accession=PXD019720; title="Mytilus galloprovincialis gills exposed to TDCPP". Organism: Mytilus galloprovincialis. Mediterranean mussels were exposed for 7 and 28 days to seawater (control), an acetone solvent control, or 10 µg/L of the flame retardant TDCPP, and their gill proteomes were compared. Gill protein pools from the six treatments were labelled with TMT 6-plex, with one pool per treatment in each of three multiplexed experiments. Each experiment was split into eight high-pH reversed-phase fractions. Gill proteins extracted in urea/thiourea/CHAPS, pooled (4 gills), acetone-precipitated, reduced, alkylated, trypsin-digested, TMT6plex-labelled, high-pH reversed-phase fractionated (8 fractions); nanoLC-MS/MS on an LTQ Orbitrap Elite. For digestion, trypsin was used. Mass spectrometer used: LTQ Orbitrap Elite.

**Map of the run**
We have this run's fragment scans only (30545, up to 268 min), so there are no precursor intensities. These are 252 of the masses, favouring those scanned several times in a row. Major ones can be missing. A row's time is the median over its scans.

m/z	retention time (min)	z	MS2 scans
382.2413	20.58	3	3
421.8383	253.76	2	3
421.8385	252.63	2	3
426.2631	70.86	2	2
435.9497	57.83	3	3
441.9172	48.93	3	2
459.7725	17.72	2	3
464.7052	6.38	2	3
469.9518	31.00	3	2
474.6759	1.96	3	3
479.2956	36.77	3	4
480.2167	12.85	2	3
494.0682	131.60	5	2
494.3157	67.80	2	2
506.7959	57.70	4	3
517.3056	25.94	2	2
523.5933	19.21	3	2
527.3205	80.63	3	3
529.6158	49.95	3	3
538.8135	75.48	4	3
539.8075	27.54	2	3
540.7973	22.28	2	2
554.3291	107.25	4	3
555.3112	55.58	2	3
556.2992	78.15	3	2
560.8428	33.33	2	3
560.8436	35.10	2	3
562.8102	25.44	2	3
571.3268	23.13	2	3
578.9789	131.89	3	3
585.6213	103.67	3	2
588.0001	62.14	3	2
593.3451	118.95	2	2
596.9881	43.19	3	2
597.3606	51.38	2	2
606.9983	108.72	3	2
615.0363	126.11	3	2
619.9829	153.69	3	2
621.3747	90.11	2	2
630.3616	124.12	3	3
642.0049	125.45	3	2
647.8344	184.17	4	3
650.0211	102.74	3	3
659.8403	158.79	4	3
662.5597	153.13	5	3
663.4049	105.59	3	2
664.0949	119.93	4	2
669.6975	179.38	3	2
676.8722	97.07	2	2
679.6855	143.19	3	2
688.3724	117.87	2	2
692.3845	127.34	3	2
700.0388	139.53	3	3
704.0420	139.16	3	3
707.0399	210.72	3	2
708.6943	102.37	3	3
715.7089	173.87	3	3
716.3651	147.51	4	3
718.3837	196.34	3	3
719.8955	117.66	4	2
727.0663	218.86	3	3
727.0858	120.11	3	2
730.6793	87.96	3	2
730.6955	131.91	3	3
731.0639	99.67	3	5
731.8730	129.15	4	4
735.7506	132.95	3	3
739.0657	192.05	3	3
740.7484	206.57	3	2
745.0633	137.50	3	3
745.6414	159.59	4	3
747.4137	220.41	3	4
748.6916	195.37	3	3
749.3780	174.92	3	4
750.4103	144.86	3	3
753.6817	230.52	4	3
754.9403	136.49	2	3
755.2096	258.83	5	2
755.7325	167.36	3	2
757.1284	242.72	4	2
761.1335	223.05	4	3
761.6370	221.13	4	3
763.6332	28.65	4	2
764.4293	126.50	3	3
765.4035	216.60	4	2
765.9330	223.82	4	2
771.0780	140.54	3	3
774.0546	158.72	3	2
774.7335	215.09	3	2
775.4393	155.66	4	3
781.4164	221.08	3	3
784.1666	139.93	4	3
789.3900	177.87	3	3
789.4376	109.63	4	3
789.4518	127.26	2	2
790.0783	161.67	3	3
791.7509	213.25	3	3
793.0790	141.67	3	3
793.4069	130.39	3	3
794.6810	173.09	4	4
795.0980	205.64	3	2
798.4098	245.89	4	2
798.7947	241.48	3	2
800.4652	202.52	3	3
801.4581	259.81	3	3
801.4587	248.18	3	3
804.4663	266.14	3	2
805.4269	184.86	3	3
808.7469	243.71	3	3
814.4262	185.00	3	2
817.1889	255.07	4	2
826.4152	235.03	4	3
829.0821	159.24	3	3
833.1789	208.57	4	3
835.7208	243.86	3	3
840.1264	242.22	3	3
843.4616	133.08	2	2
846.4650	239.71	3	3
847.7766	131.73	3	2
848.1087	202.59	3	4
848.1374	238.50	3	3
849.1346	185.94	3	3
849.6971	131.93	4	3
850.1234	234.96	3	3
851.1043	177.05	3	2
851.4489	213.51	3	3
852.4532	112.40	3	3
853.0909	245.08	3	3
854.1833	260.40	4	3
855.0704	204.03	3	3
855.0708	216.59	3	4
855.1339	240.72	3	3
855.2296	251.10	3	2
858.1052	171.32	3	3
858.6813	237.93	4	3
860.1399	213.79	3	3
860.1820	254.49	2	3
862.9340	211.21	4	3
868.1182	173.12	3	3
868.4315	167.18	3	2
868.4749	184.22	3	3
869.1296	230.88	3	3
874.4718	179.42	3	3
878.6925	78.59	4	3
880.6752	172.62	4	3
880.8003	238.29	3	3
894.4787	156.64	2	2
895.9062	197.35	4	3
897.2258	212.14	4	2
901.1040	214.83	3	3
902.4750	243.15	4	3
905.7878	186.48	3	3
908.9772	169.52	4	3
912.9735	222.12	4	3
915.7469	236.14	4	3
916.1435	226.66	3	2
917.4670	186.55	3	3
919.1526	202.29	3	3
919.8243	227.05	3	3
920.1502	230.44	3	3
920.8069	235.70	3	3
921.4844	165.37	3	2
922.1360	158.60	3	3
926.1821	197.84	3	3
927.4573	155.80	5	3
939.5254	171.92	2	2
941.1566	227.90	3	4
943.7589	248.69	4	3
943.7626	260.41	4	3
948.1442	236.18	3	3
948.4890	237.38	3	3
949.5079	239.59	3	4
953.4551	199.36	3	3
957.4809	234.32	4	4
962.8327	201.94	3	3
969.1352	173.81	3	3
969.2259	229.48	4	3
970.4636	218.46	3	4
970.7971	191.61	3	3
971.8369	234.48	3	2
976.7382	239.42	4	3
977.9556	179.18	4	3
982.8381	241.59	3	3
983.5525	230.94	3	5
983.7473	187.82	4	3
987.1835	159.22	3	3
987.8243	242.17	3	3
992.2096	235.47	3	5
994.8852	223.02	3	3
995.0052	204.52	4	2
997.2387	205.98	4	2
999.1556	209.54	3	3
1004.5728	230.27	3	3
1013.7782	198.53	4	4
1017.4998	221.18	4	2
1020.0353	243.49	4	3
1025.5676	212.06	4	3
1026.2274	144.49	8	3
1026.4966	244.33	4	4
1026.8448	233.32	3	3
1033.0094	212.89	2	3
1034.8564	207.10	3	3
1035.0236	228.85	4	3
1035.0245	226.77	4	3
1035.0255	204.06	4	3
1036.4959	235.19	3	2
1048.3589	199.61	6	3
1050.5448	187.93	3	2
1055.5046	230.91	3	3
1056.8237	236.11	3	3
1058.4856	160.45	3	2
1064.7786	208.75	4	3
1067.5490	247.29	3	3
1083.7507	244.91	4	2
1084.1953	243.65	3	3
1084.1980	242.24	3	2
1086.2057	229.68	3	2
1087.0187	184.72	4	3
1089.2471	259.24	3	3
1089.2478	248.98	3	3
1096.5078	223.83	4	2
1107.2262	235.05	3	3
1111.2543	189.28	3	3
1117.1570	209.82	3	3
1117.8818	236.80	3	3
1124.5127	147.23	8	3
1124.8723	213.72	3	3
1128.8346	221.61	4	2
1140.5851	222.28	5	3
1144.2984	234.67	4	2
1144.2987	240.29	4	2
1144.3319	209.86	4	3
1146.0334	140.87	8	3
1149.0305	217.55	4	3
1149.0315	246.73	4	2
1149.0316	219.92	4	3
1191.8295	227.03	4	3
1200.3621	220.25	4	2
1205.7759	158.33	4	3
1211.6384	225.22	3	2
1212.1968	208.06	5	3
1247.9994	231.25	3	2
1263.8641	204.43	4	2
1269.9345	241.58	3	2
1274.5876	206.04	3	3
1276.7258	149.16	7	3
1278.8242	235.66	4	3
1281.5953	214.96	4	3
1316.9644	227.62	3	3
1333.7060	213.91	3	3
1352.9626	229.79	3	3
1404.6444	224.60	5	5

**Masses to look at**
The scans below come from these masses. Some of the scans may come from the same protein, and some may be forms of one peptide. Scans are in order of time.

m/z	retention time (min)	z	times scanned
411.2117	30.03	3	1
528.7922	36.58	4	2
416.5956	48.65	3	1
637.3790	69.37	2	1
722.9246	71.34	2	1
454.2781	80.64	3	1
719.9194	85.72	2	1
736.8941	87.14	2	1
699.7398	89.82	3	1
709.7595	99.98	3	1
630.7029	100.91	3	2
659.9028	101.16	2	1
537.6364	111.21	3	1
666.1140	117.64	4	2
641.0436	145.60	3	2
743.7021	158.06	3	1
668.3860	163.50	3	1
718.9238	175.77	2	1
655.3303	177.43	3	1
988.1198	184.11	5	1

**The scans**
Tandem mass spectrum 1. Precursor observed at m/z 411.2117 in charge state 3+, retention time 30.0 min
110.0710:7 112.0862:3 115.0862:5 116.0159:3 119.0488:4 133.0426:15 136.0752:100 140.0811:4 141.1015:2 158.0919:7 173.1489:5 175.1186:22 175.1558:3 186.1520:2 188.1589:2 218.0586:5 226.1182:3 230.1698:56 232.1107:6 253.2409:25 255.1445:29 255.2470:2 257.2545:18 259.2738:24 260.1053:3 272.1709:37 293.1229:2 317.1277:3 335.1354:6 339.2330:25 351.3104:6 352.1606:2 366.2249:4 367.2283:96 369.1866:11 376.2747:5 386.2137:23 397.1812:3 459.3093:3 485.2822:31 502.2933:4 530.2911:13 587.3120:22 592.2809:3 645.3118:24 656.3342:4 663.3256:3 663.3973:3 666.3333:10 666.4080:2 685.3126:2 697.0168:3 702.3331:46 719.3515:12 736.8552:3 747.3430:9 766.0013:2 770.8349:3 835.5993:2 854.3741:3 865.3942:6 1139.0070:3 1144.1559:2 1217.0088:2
Annotation: 175.1186 [y1], 272.1709 [y2], 386.2137 [y3], 485.2822 [y4], 645.3118 [y5], 702.3331 [y6], 865.3942 [y7], 367.2283 [b1], 530.2911 [b2], 587.3120 [b3], 747.3430 [b4], 158.0919 [y1-17], 255.1445 [y2-17], 369.1866 [y3-17], 685.3126 [y6-17], 339.2330 [a1], 502.2933 [a2], 719.3515 [a4], 218.0586 [internal GC(cam)], 232.1107 [internal C(cam)V-28], 260.1053 [internal C(cam)V], 317.1277 [internal GC(cam)V], 110.0710 [Imm-H], 112.0862 [Imm-R-17], 133.0426 [Imm-C(cam)], 136.0752 [Imm-Y], 230.1698 [cleaved tag]
Top hit: (tmt)-HYGC(cam)VNPR
Assignment confidence: high

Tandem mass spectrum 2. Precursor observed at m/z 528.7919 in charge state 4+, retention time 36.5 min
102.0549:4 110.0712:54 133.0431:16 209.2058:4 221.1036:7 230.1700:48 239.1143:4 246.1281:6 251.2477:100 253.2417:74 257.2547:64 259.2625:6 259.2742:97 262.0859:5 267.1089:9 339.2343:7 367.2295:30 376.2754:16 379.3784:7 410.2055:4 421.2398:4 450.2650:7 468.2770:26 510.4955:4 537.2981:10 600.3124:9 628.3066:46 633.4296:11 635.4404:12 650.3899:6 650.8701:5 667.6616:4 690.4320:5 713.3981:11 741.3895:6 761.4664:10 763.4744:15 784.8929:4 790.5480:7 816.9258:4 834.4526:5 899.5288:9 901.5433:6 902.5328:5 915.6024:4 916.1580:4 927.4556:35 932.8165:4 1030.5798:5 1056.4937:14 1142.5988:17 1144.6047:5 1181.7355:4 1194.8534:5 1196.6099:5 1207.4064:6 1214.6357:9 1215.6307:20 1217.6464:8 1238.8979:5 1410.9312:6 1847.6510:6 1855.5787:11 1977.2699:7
Annotation: 376.2754 [y1], 790.5480 [y3], 650.8701 [y7^2], 367.2295 [b1], 468.2770 [b2], 628.3066 [b3], 741.3895 [b4], 927.4556 [b6], 1056.4937 [b7], 450.2650 [b2-18], 339.2343 [a1], 600.3124 [a3], 713.3981 [a4], 102.0549 [Imm-E], 110.0712 [Imm-H], 133.0431 [Imm-C(cam)], 230.1700 [cleaved tag]
Top hit: (tmt)-HTC(cam)IADEHEGK(tmt)K(tmt)
Assignment confidence: high

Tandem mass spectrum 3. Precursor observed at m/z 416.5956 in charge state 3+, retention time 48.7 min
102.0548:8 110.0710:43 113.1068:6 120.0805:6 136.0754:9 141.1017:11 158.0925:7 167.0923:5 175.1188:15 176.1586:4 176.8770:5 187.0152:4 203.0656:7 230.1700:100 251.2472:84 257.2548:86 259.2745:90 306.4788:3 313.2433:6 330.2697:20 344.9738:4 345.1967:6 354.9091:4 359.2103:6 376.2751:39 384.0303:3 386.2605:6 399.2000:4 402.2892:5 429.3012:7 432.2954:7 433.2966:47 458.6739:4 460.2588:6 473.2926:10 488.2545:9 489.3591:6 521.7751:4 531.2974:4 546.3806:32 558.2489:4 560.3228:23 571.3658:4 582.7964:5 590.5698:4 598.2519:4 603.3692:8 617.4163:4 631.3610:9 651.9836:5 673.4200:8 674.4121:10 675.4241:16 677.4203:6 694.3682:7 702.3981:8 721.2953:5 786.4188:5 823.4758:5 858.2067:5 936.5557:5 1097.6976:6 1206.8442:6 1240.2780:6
Annotation: 376.2751 [y1], 433.2966 [y2], 546.3806 [y3], 617.4163 [y4], 203.0656 [b2], 560.3228 [b3], 631.3610 [b4], 702.3981 [b5], 603.3692 [a4], 230.1700 [cleaved tag]
Top hit: SDK(tmt)AALGK(tmt)
Assignment confidence: high

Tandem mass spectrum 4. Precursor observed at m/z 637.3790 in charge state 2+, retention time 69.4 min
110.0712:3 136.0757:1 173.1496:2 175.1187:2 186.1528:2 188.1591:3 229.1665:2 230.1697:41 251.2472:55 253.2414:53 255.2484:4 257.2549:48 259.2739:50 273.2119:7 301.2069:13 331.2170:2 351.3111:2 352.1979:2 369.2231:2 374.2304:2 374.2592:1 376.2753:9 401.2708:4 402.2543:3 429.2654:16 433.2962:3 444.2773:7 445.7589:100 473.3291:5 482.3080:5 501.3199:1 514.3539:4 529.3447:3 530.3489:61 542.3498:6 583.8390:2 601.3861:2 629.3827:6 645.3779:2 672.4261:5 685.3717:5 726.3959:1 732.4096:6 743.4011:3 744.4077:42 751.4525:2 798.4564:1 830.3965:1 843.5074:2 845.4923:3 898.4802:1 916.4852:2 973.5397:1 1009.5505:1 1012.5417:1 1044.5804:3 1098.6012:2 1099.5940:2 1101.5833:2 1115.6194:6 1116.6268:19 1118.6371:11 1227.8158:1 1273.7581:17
Annotation: 376.2753 [y1], 433.2962 [y2], 530.3489 [y3], 645.3779 [y4], 732.4096 [y5], 845.4923 [y6], 301.2069 [b1], 429.2654 [b2], 542.3498 [b3], 629.3827 [b4], 744.4077 [b5], 898.4802 [b7], 726.3959 [b5-18], 273.2119 [a1], 401.2708 [a2], 514.3539 [a3], 601.3861 [a4], 1273.7581 [parent], 230.1697 [cleaved tag]
Top hit: (tmt)-AQLSDPGK(tmt)
Assignment confidence: high

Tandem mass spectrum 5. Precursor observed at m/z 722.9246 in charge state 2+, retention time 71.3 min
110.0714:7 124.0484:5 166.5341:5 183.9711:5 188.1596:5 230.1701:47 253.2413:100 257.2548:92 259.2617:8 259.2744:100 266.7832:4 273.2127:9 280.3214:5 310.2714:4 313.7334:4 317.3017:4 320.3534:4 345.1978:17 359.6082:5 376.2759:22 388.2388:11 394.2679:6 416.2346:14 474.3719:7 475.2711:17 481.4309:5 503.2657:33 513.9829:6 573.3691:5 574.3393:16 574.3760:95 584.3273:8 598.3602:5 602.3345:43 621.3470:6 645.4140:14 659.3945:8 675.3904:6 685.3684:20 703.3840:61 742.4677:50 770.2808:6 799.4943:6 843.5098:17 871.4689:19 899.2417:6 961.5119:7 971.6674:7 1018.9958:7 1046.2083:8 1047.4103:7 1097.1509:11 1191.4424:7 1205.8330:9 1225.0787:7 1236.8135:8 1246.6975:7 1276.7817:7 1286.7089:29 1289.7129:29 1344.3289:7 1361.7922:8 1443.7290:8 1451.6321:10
Annotation: 376.2759 [y1], 574.3760 [y3], 645.4140 [y4], 742.4677 [y5], 843.5098 [y6], 345.1978 [b1], 416.2346 [b2], 503.2657 [b3], 602.3345 [b4], 703.3840 [b5], 871.4689 [b7], 584.3273 [b4-18], 685.3684 [b5-18], 388.2388 [a2], 475.2711 [a3], 574.3393 [a4], 675.3904 [a5], 230.1701 [cleaved tag]
Top hit: (tmt)-DASVTPAPTK(tmt)
Assignment confidence: high

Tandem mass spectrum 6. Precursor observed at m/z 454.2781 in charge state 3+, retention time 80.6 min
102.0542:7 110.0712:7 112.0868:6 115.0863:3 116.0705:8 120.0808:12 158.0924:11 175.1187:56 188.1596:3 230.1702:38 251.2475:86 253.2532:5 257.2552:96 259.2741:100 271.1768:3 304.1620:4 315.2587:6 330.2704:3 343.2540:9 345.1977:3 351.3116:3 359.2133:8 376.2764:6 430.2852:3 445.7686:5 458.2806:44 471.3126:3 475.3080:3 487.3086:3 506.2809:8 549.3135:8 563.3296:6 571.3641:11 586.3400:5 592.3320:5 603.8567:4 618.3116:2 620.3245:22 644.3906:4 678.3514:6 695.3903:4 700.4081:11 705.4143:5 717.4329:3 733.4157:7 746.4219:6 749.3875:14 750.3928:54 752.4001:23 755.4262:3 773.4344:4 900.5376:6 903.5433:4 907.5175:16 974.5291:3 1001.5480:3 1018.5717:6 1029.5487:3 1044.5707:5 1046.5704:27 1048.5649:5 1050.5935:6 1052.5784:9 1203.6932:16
Annotation: 175.1187 [y1], 304.1620 [y2], 903.5433 [y5], 1018.5717 [y6], 343.2540 [b1], 458.2806 [b2], 571.3641 [b3], 700.4081 [b4], 158.0924 [y1-17], 644.3906 [y3-17], 773.4344 [y4-17], 1001.5480 [y6-17], 315.2587 [a1], 430.2852 [a2], 102.0542 [Imm-E], 112.0868 [Imm-R-17], 230.1702 [cleaved tag]
Top hit: (tmt)-LDLEK(tmt)ER
Assignment confidence: high

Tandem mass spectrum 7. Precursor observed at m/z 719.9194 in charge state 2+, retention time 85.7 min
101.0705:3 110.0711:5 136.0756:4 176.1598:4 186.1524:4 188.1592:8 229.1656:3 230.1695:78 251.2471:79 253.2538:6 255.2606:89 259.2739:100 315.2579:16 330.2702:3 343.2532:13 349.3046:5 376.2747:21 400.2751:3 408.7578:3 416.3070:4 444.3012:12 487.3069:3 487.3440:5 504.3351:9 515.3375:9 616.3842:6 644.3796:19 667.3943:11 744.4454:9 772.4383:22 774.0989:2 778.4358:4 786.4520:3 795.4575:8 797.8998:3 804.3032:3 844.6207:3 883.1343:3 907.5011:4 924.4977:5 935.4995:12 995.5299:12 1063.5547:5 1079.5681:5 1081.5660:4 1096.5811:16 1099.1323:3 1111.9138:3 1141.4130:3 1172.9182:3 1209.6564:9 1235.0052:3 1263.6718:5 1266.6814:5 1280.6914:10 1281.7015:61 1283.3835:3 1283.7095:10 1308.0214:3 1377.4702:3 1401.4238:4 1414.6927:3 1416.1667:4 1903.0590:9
Annotation: 376.2747 [y1], 504.3351 [y2], 667.3943 [y3], 795.4575 [y4], 924.4977 [y5], 995.5299 [y6], 1096.5811 [y7], 343.2532 [b1], 444.3012 [b2], 515.3375 [b3], 644.3796 [b4], 772.4383 [b5], 935.4995 [b6], 1063.5547 [b7], 487.3069 [y2-17], 315.2579 [a1], 416.3070 [a2], 487.3440 [a3], 616.3842 [a4], 744.4454 [a5], 907.5011 [a6], 101.0705 [Imm-Q], 136.0756 [Imm-Y], 230.1695 [cleaved tag]
Top hit: (tmt)-LTAEQYQK(tmt)
Assignment confidence: high

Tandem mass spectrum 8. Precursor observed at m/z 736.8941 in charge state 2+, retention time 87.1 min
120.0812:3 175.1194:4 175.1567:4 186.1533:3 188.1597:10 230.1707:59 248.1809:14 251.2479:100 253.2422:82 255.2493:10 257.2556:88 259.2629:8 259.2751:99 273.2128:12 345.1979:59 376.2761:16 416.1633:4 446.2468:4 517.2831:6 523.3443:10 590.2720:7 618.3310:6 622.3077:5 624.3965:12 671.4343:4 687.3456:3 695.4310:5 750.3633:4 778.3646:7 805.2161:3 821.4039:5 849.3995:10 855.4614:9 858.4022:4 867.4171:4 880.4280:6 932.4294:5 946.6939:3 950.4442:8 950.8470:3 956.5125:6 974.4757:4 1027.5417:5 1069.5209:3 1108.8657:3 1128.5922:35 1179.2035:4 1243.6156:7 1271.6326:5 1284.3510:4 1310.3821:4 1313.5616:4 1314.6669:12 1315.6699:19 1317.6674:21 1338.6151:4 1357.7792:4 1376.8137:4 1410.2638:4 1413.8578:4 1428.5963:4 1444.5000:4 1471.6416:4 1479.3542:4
Annotation: 376.2761 [y1], 523.3443 [y2], 624.3965 [y3], 695.4310 [y4], 855.4614 [y5], 956.5125 [y6], 1027.5417 [y7], 1128.5922 [y8], 345.1979 [b1], 446.2468 [b2], 517.2831 [b3], 618.3310 [b4], 778.3646 [b5], 849.3995 [b6], 950.4442 [b7], 932.4294 [b7-18], 750.3633 [a5], 821.4039 [a6], 120.0812 [Imm-F], 230.1707 [cleaved tag]
Top hit: (tmt)-N(deam)TATC(cam)ATFK(tmt)
Assignment confidence: high

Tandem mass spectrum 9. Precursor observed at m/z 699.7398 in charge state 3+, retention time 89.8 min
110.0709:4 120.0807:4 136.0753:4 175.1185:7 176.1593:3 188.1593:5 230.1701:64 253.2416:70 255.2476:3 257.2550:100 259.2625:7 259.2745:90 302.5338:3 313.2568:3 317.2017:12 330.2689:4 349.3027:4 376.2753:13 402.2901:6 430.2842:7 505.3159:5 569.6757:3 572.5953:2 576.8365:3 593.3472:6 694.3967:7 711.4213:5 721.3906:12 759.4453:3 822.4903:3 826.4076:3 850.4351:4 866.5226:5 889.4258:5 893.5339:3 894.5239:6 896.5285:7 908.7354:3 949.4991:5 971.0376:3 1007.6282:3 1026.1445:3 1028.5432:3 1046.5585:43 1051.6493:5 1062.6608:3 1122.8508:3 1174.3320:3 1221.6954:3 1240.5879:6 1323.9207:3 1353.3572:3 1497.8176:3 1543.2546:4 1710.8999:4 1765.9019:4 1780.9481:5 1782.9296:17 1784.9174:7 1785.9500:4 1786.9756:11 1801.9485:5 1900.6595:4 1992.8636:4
Annotation: 376.2753 [y1], 505.3159 [y2], 721.3906 [y4], 850.4351 [y5], 949.4991 [y6], 1046.5585 [y7], 317.2017 [b1], 430.2842 [b2], 593.3472 [b3], 694.3967 [b4], 1051.6493 [b5], 1028.5432 [y7-18], 402.2901 [a2], 136.0753 [Imm-Y], 230.1701 [cleaved tag]
Top hit: (tmt)-SIYTK(tmt)PVESEEK(tmt)
Assignment confidence: high

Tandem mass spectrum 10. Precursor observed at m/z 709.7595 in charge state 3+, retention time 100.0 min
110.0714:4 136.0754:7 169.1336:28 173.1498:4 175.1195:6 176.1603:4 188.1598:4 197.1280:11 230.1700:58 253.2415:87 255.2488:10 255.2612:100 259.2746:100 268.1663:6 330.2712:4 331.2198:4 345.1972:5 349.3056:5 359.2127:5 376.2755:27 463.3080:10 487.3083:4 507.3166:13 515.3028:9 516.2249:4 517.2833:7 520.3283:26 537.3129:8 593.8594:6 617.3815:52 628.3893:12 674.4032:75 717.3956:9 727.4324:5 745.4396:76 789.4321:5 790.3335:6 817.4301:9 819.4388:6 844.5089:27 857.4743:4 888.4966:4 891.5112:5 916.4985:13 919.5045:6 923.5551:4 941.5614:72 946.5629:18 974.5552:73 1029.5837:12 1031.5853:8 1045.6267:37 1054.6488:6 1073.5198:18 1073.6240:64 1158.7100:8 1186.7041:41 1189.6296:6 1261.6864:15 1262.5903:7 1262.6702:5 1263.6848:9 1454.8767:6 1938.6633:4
Annotation: -
Top hit: none found

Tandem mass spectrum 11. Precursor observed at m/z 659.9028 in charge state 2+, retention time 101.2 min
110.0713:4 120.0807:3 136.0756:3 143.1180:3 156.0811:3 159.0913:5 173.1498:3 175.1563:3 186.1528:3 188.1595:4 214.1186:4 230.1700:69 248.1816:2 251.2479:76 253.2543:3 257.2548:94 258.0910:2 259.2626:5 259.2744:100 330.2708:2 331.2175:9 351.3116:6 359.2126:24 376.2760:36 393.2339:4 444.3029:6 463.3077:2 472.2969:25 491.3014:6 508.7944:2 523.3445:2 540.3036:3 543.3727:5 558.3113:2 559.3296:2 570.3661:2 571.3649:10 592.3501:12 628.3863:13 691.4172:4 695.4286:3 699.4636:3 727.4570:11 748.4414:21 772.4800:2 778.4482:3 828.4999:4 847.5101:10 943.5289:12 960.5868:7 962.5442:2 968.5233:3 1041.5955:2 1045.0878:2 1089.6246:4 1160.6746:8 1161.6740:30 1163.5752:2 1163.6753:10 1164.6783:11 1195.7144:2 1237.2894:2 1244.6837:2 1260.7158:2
Annotation: 376.2760 [y1], 491.3014 [y2], 592.3501 [y3], 691.4172 [y4], 748.4414 [y5], 847.5101 [y6], 960.5868 [y7], 359.2126 [b1], 472.2969 [b2], 571.3649 [b3], 628.3863 [b4], 727.4570 [b5], 828.4999 [b6], 943.5289 [b7], 331.2175 [a1], 444.3029 [a2], 543.3727 [a3], 699.4636 [a5], 230.1700 [cleaved tag]
Top hit: (tmt)-ELVGVTDK(tmt)
Assignment confidence: high

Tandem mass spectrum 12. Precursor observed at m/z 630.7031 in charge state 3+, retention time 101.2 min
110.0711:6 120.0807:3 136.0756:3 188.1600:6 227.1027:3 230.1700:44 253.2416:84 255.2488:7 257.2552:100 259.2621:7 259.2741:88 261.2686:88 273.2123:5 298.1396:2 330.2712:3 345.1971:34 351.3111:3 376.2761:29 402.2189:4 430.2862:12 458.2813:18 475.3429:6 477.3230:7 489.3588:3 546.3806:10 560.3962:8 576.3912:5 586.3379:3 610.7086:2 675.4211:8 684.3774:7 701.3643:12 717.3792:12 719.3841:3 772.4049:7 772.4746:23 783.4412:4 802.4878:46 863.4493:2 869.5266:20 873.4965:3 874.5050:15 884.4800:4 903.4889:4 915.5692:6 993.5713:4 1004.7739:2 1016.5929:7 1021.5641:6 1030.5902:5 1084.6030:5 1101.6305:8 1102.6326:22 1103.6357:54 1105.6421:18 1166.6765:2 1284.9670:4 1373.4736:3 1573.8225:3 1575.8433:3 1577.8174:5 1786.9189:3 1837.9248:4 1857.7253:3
Annotation: 376.2761 [y1], 475.3429 [y2], 546.3806 [y3], 675.4211 [y4], 772.4746 [y5], 869.5266 [y6], 1016.5929 [y7], 402.2189 [b2], 874.5050 [b4], 1021.5641 [b5], 993.5713 [a5], 120.0807 [Imm-F], 230.1700 [cleaved tag]
Top hit: (tmt)-GDK(tmt)DFPPEAVK(tmt)
Assignment confidence: fairly high
Probably mixed in: (tmt)-DIQDAIK(tmt), 2+, precursor 630.88. Ions: 458.2813 [b2], 489.3588 [y2], 560.3962 [y3], 586.3379 [b3], 701.3643 [b4], 772.4049 [b5]

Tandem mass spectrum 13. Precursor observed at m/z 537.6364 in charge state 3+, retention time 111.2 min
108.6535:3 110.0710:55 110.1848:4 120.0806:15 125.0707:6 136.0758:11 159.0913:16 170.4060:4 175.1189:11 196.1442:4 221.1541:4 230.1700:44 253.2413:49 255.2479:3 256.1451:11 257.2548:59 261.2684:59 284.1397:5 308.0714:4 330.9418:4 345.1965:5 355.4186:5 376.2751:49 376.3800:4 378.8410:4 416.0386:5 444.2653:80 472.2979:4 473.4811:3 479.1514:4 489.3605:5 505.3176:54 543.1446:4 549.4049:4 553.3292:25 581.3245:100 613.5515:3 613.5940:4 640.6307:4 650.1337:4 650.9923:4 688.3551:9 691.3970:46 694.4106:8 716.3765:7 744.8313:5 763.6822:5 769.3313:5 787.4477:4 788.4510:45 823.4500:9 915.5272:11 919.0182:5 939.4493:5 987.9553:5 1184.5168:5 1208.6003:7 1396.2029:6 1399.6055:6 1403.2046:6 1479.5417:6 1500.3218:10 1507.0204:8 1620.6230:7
Annotation: 376.2751 [y1], 505.3176 [y2], 691.3970 [y3], 788.4510 [y4], 444.2653 [b2], 581.3245 [b3], 694.4106 [b4], 823.4500 [b5], 553.3292 [a3], 256.1451 [internal PW-28], 284.1397 [internal PW], 110.0710 [Imm-H], 159.0913 [Imm-W], 230.1700 [cleaved tag]
Top hit: (tmt)-VDHLEPWEK(tmt)
Assignment confidence: high

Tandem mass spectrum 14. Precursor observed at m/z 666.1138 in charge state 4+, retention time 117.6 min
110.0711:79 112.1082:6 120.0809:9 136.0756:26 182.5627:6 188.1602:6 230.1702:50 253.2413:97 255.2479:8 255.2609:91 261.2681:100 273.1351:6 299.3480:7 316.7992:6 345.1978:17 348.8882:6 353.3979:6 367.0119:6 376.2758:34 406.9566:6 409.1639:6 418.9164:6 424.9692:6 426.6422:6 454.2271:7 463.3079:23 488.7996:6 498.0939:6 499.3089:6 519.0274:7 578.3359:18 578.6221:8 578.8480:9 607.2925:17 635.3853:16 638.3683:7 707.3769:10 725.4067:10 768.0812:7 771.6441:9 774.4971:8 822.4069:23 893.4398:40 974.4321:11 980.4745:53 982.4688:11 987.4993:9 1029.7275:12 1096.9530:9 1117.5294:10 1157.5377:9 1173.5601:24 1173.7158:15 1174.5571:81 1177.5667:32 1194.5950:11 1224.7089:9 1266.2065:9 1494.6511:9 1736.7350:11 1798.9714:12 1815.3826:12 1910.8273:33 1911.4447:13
Annotation: 376.2758 [y1], 463.3079 [y2], 578.3359 [y3], 707.3769 [y4], 822.4069 [y5], 893.4398 [y6], 980.4745 [y7], 1117.5294 [y8], 345.1978 [b1], 454.2271 [internal PENL], 110.0711 [Imm-H], 136.0756 [Imm-Y], 230.1702 [cleaved tag]
Top hit: (tmt)-DLK(tmt)PENLLYHSADEDSK(tmt)
Assignment confidence: high

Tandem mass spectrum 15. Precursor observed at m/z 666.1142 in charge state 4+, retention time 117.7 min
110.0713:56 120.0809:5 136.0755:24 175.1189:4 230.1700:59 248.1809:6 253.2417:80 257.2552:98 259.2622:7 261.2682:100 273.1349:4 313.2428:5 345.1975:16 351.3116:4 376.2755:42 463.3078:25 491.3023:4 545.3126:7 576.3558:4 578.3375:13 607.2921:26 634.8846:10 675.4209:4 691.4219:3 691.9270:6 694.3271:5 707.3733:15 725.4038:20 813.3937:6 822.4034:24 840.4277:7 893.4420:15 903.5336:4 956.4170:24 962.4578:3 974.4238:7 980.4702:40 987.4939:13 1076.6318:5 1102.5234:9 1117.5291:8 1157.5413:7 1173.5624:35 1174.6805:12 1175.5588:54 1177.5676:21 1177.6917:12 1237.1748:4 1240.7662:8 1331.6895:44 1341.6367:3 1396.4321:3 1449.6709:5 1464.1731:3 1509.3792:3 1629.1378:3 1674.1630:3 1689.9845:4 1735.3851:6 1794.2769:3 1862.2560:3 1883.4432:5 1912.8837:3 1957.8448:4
Same precursor as scan 14 and at about the same time. Shared peaks include scan 14's y1, y2, y3, y4, y5, y6, y7 and y8.
Annotation: 376.2755 [y1], 463.3078 [y2], 578.3375 [y3], 707.3733 [y4], 822.4034 [y5], 893.4420 [y6], 980.4702 [y7], 1117.5291 [y8], 345.1975 [b1], 634.8846 [b7^2], 691.4219 [b8^2], 962.4578 [y7-18], 110.0713 [Imm-H], 136.0755 [Imm-Y], 230.1700 [cleaved tag]
Top hit: (tmt)-DLK(tmt)PENLLYHSADEDSK(tmt)
Assignment confidence: high

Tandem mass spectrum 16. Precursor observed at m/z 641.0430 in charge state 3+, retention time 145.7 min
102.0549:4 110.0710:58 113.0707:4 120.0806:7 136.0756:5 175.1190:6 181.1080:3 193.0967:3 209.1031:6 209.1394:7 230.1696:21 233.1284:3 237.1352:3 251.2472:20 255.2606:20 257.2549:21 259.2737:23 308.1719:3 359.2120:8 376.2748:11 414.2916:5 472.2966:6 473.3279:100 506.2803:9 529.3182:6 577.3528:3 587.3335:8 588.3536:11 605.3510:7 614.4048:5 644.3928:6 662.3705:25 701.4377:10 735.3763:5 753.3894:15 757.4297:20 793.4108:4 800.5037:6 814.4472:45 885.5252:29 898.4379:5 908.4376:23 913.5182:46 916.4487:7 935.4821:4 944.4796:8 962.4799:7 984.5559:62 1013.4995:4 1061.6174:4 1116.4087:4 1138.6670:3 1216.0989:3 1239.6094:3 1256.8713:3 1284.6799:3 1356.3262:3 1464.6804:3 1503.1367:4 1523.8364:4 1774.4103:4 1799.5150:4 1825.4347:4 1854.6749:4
Annotation: 376.2748 [y1], 473.3279 [y2], 588.3536 [y3], 701.4377 [y4], 800.5037 [y5], 472.2966 [b2], 529.3182 [b3], 757.4297 [b5], 814.4472 [b6], 913.5182 [b7], 984.5559 [b8], 885.5252 [a7], 181.1080 [internal AH-28], 209.1031 [internal AH], 209.1394 [internal HV-28], 237.1352 [internal HV], 308.1719 [internal VAH], 102.0549 [Imm-E], 110.0710 [Imm-H], 230.1696 [cleaved tag]
Top hit: (tmt)-LEGIDGVAHVIDPK(tmt)
Assignment confidence: high

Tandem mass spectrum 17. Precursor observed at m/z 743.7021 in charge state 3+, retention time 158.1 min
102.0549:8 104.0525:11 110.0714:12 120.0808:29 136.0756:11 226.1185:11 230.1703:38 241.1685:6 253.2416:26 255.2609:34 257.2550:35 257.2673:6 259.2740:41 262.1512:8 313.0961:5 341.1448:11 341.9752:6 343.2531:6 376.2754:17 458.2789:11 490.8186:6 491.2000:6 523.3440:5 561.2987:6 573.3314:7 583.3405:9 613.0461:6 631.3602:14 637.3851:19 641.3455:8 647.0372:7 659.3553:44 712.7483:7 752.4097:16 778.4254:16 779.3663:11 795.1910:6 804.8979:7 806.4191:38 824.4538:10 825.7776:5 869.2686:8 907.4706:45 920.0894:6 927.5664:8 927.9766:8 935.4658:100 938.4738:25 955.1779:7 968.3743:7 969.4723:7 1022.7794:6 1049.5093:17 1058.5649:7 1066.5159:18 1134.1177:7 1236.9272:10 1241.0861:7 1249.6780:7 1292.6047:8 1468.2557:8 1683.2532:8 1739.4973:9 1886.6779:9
Annotation: 376.2754 [y1], 523.3440 [y2], 637.3851 [y3], 752.4097 [y4], 938.4738 [y6], 343.2531 [b1], 458.2789 [b2], 659.3553 [b4], 806.4191 [b5], 935.4658 [b6], 1066.5159 [b7], 1049.5093 [y7-17], 641.3455 [b4-18], 631.3602 [a4], 778.4254 [a5], 907.4706 [a6], 341.1448 [internal PQD], 102.0549 [Imm-E], 104.0525 [Imm-M], 120.0808 [Imm-F], 230.1703 [cleaved tag]
Top hit: (tmt)-LDNSFEMPQDADNFK(tmt)
Assignment confidence: high

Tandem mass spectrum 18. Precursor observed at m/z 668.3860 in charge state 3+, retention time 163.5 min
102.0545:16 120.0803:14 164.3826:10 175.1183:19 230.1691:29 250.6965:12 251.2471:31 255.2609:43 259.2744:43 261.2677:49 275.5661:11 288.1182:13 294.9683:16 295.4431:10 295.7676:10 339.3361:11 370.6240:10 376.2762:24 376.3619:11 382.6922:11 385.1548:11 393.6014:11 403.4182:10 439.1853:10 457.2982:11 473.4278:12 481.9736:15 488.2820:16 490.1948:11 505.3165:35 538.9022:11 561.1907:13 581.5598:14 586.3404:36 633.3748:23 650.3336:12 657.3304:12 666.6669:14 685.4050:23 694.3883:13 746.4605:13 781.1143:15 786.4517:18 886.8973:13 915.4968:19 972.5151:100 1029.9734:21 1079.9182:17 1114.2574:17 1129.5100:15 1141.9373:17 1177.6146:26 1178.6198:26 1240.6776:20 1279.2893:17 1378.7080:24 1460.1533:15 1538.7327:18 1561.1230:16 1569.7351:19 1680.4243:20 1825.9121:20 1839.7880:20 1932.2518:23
Annotation: 376.2762 [y1], 505.3165 [y2], 633.3748 [y3], 746.4605 [y4], 457.2982 [b2], 586.3404 [b3], 685.4050 [b4], 786.4517 [b5], 915.4968 [b6], 972.5151 [b7], 288.1182 [internal TEG], 102.0545 [Imm-E], 230.1691 [cleaved tag]
Top hit: (tmt)-LNEVTEGIATLQEK(tmt)
Assignment confidence: high

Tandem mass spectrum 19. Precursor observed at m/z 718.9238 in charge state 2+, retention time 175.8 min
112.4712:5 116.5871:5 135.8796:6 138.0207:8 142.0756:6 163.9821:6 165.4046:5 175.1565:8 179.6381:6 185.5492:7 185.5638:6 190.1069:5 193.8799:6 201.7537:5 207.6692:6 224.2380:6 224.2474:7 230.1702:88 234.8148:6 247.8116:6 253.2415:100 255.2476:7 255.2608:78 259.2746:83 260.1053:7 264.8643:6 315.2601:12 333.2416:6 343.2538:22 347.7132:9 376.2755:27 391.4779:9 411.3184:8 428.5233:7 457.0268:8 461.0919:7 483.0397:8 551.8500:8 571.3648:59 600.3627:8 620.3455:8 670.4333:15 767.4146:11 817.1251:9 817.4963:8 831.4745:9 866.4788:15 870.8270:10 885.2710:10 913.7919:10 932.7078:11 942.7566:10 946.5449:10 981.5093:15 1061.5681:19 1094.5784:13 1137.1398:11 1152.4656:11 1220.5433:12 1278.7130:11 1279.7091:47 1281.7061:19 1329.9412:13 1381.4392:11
Annotation: 376.2755 [y1], 620.3455 [y3], 767.4146 [y4], 866.4788 [y5], 981.5093 [y6], 343.2538 [b1], 571.3648 [b3], 670.4333 [b4], 817.4963 [b5], 946.5449 [b6], 1061.5681 [b7], 315.2601 [a1], 230.1702 [cleaved tag]
Top hit: (tmt)-LLDVFEDK(tmt)
Assignment confidence: high

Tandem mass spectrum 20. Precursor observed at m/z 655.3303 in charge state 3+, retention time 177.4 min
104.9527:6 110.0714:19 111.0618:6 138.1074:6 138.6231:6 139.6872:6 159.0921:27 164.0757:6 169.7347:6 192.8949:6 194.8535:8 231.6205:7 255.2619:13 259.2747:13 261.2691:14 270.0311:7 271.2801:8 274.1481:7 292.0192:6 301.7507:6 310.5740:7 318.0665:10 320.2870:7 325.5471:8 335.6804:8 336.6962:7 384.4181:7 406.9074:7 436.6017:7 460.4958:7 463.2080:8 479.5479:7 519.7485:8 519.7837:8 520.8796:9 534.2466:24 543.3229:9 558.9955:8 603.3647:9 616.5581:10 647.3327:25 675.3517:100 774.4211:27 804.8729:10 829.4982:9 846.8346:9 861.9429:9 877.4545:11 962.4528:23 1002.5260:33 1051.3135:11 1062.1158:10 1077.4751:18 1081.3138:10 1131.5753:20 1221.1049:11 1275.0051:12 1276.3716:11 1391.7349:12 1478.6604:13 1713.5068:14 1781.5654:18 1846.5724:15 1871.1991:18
Annotation: 463.2080 [y3], 534.2466 [y4], 647.3327 [y5], 962.4528 [y7], 1077.4751 [y8], 675.3517 [b4], 774.4211 [b5], 1002.5260 [b7], 1131.5753 [b8], 159.0921 [Imm-W]
Top hit: (tmt)-TTQDVLDEWLAC(cam)QR
Assignment confidence: high

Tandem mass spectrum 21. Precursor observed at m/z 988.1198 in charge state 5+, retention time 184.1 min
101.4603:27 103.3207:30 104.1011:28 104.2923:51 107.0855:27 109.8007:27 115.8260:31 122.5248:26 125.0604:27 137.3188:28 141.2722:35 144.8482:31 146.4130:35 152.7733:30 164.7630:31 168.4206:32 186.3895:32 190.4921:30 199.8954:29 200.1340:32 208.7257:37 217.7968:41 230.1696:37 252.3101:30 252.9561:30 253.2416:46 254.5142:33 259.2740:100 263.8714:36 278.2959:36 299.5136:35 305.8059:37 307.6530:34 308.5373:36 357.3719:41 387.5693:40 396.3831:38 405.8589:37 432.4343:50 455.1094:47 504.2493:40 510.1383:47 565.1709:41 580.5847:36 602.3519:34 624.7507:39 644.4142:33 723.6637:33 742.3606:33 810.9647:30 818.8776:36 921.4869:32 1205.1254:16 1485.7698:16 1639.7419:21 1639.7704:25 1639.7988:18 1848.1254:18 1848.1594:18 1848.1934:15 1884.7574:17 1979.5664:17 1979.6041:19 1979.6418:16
Annotation: -
Top hit: unknown

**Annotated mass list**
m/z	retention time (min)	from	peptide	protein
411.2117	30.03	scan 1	(tmt)-HYGC(cam)VNPR	Uncharacterized protein (A0A8B6EA84)
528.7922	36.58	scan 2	(tmt)-HTC(cam)IADEHEGK(tmt)K(tmt)	Uncharacterized protein (A0A8B6EA84)
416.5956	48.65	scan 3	SDK(tmt)AALGK(tmt)	Vacuolar protein sorting-associated protein 13A/C (A0A8B6GML2)
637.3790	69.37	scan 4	(tmt)-AQLSDPGK(tmt)	Dynein heavy chain, axonemal (A0A8B6GFB5)
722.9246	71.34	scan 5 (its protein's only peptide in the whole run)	(tmt)-DASVTPAPTK(tmt)	ATPase family AAA domain-containing protein 3A/B (A0A8B6FXI6) (rests on one peptide)
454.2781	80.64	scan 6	(tmt)-LDLEK(tmt)ER	Dynein heavy chain 1, cytosolic (A0A8B6BRE7)
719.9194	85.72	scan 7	(tmt)-LTAEQYQK(tmt)	Vacuolar protein sorting-associated protein VTA1 (A0A8B6E371)
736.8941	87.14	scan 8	(tmt)-N(deam)TATC(cam)ATFK(tmt)	Uncharacterized protein (A0A8B6EA84)
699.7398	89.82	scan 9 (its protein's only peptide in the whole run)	(tmt)-SIYTK(tmt)PVESEEK(tmt)	non-specific serine/threonine protein kinase (A0A8B6E2E6) (rests on one peptide)
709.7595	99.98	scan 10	not assigned	-
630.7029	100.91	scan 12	(tmt)-GDK(tmt)DFPPEAVK(tmt)	Death-associated protein 1 (A0A8B6H151)
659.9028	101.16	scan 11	(tmt)-ELVGVTDK(tmt)	Dynein heavy chain 1, cytosolic (A0A8B6BRE7)
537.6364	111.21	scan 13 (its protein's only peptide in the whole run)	(tmt)-VDHLEPWEK(tmt)	Pre-mRNA-splicing factor 38 (A0A8B6FKA8) (rests on one peptide)
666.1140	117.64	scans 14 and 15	(tmt)-DLK(tmt)PENLLYHSADEDSK(tmt)	Calcium/calmodulin-dependent protein kinase I (A0A8B6FF29)
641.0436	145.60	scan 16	(tmt)-LEGIDGVAHVIDPK(tmt)	Dynein heavy chain 1, cytosolic (A0A8B6BRE7)
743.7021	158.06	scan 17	(tmt)-LDNSFEMPQDADNFK(tmt)	Vacuolar protein sorting-associated protein 13A/C (A0A8B6GML2)
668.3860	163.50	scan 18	(tmt)-LNEVTEGIATLQEK(tmt)	Dynein heavy chain, axonemal (A0A8B6GFB5)
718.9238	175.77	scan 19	(tmt)-LLDVFEDK(tmt)	Calcium/calmodulin-dependent protein kinase I (A0A8B6FF29)
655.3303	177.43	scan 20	(tmt)-TTQDVLDEWLAC(cam)QR	Dynein heavy chain, axonemal (A0A8B6GFB5)
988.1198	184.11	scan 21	not assigned	-

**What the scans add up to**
- Scans 1, 2 and 8: 3 peptides of Uncharacterized protein (MGAL_10B061575, A0A8B6EA84). These scans cover residues 84-92, 170-177 and 202-213 of its 314 residues.
- Scans 3 and 17: 2 peptides of Vacuolar protein sorting-associated protein 13A/C (MGAL_10B070249, A0A8B6GML2). These scans cover residues 1415-1422 and 1902-1916 of its 2456 residues.
- Scans 4, 18 and 20: 3 peptides of Dynein heavy chain, axonemal (MGAL_10B021049, A0A8B6GFB5). These scans cover residues 1174-1187, 2936-2943 and 3033-3046 of its 3088 residues.
- Scans 6, 11 and 16: 3 peptides of Dynein heavy chain 1, cytosolic (MGAL_10B028898, A0A8B6BRE7). These scans cover residues 81-88, 339-352 and 2700-2706 of its 2755 residues.
- Scans 14, 15 and 19: 2 peptides of Calcium/calmodulin-dependent protein kinase I (MGAL_10B047598, A0A8B6FF29). These scans cover residues 87-94 and 147-163 of its 346 residues.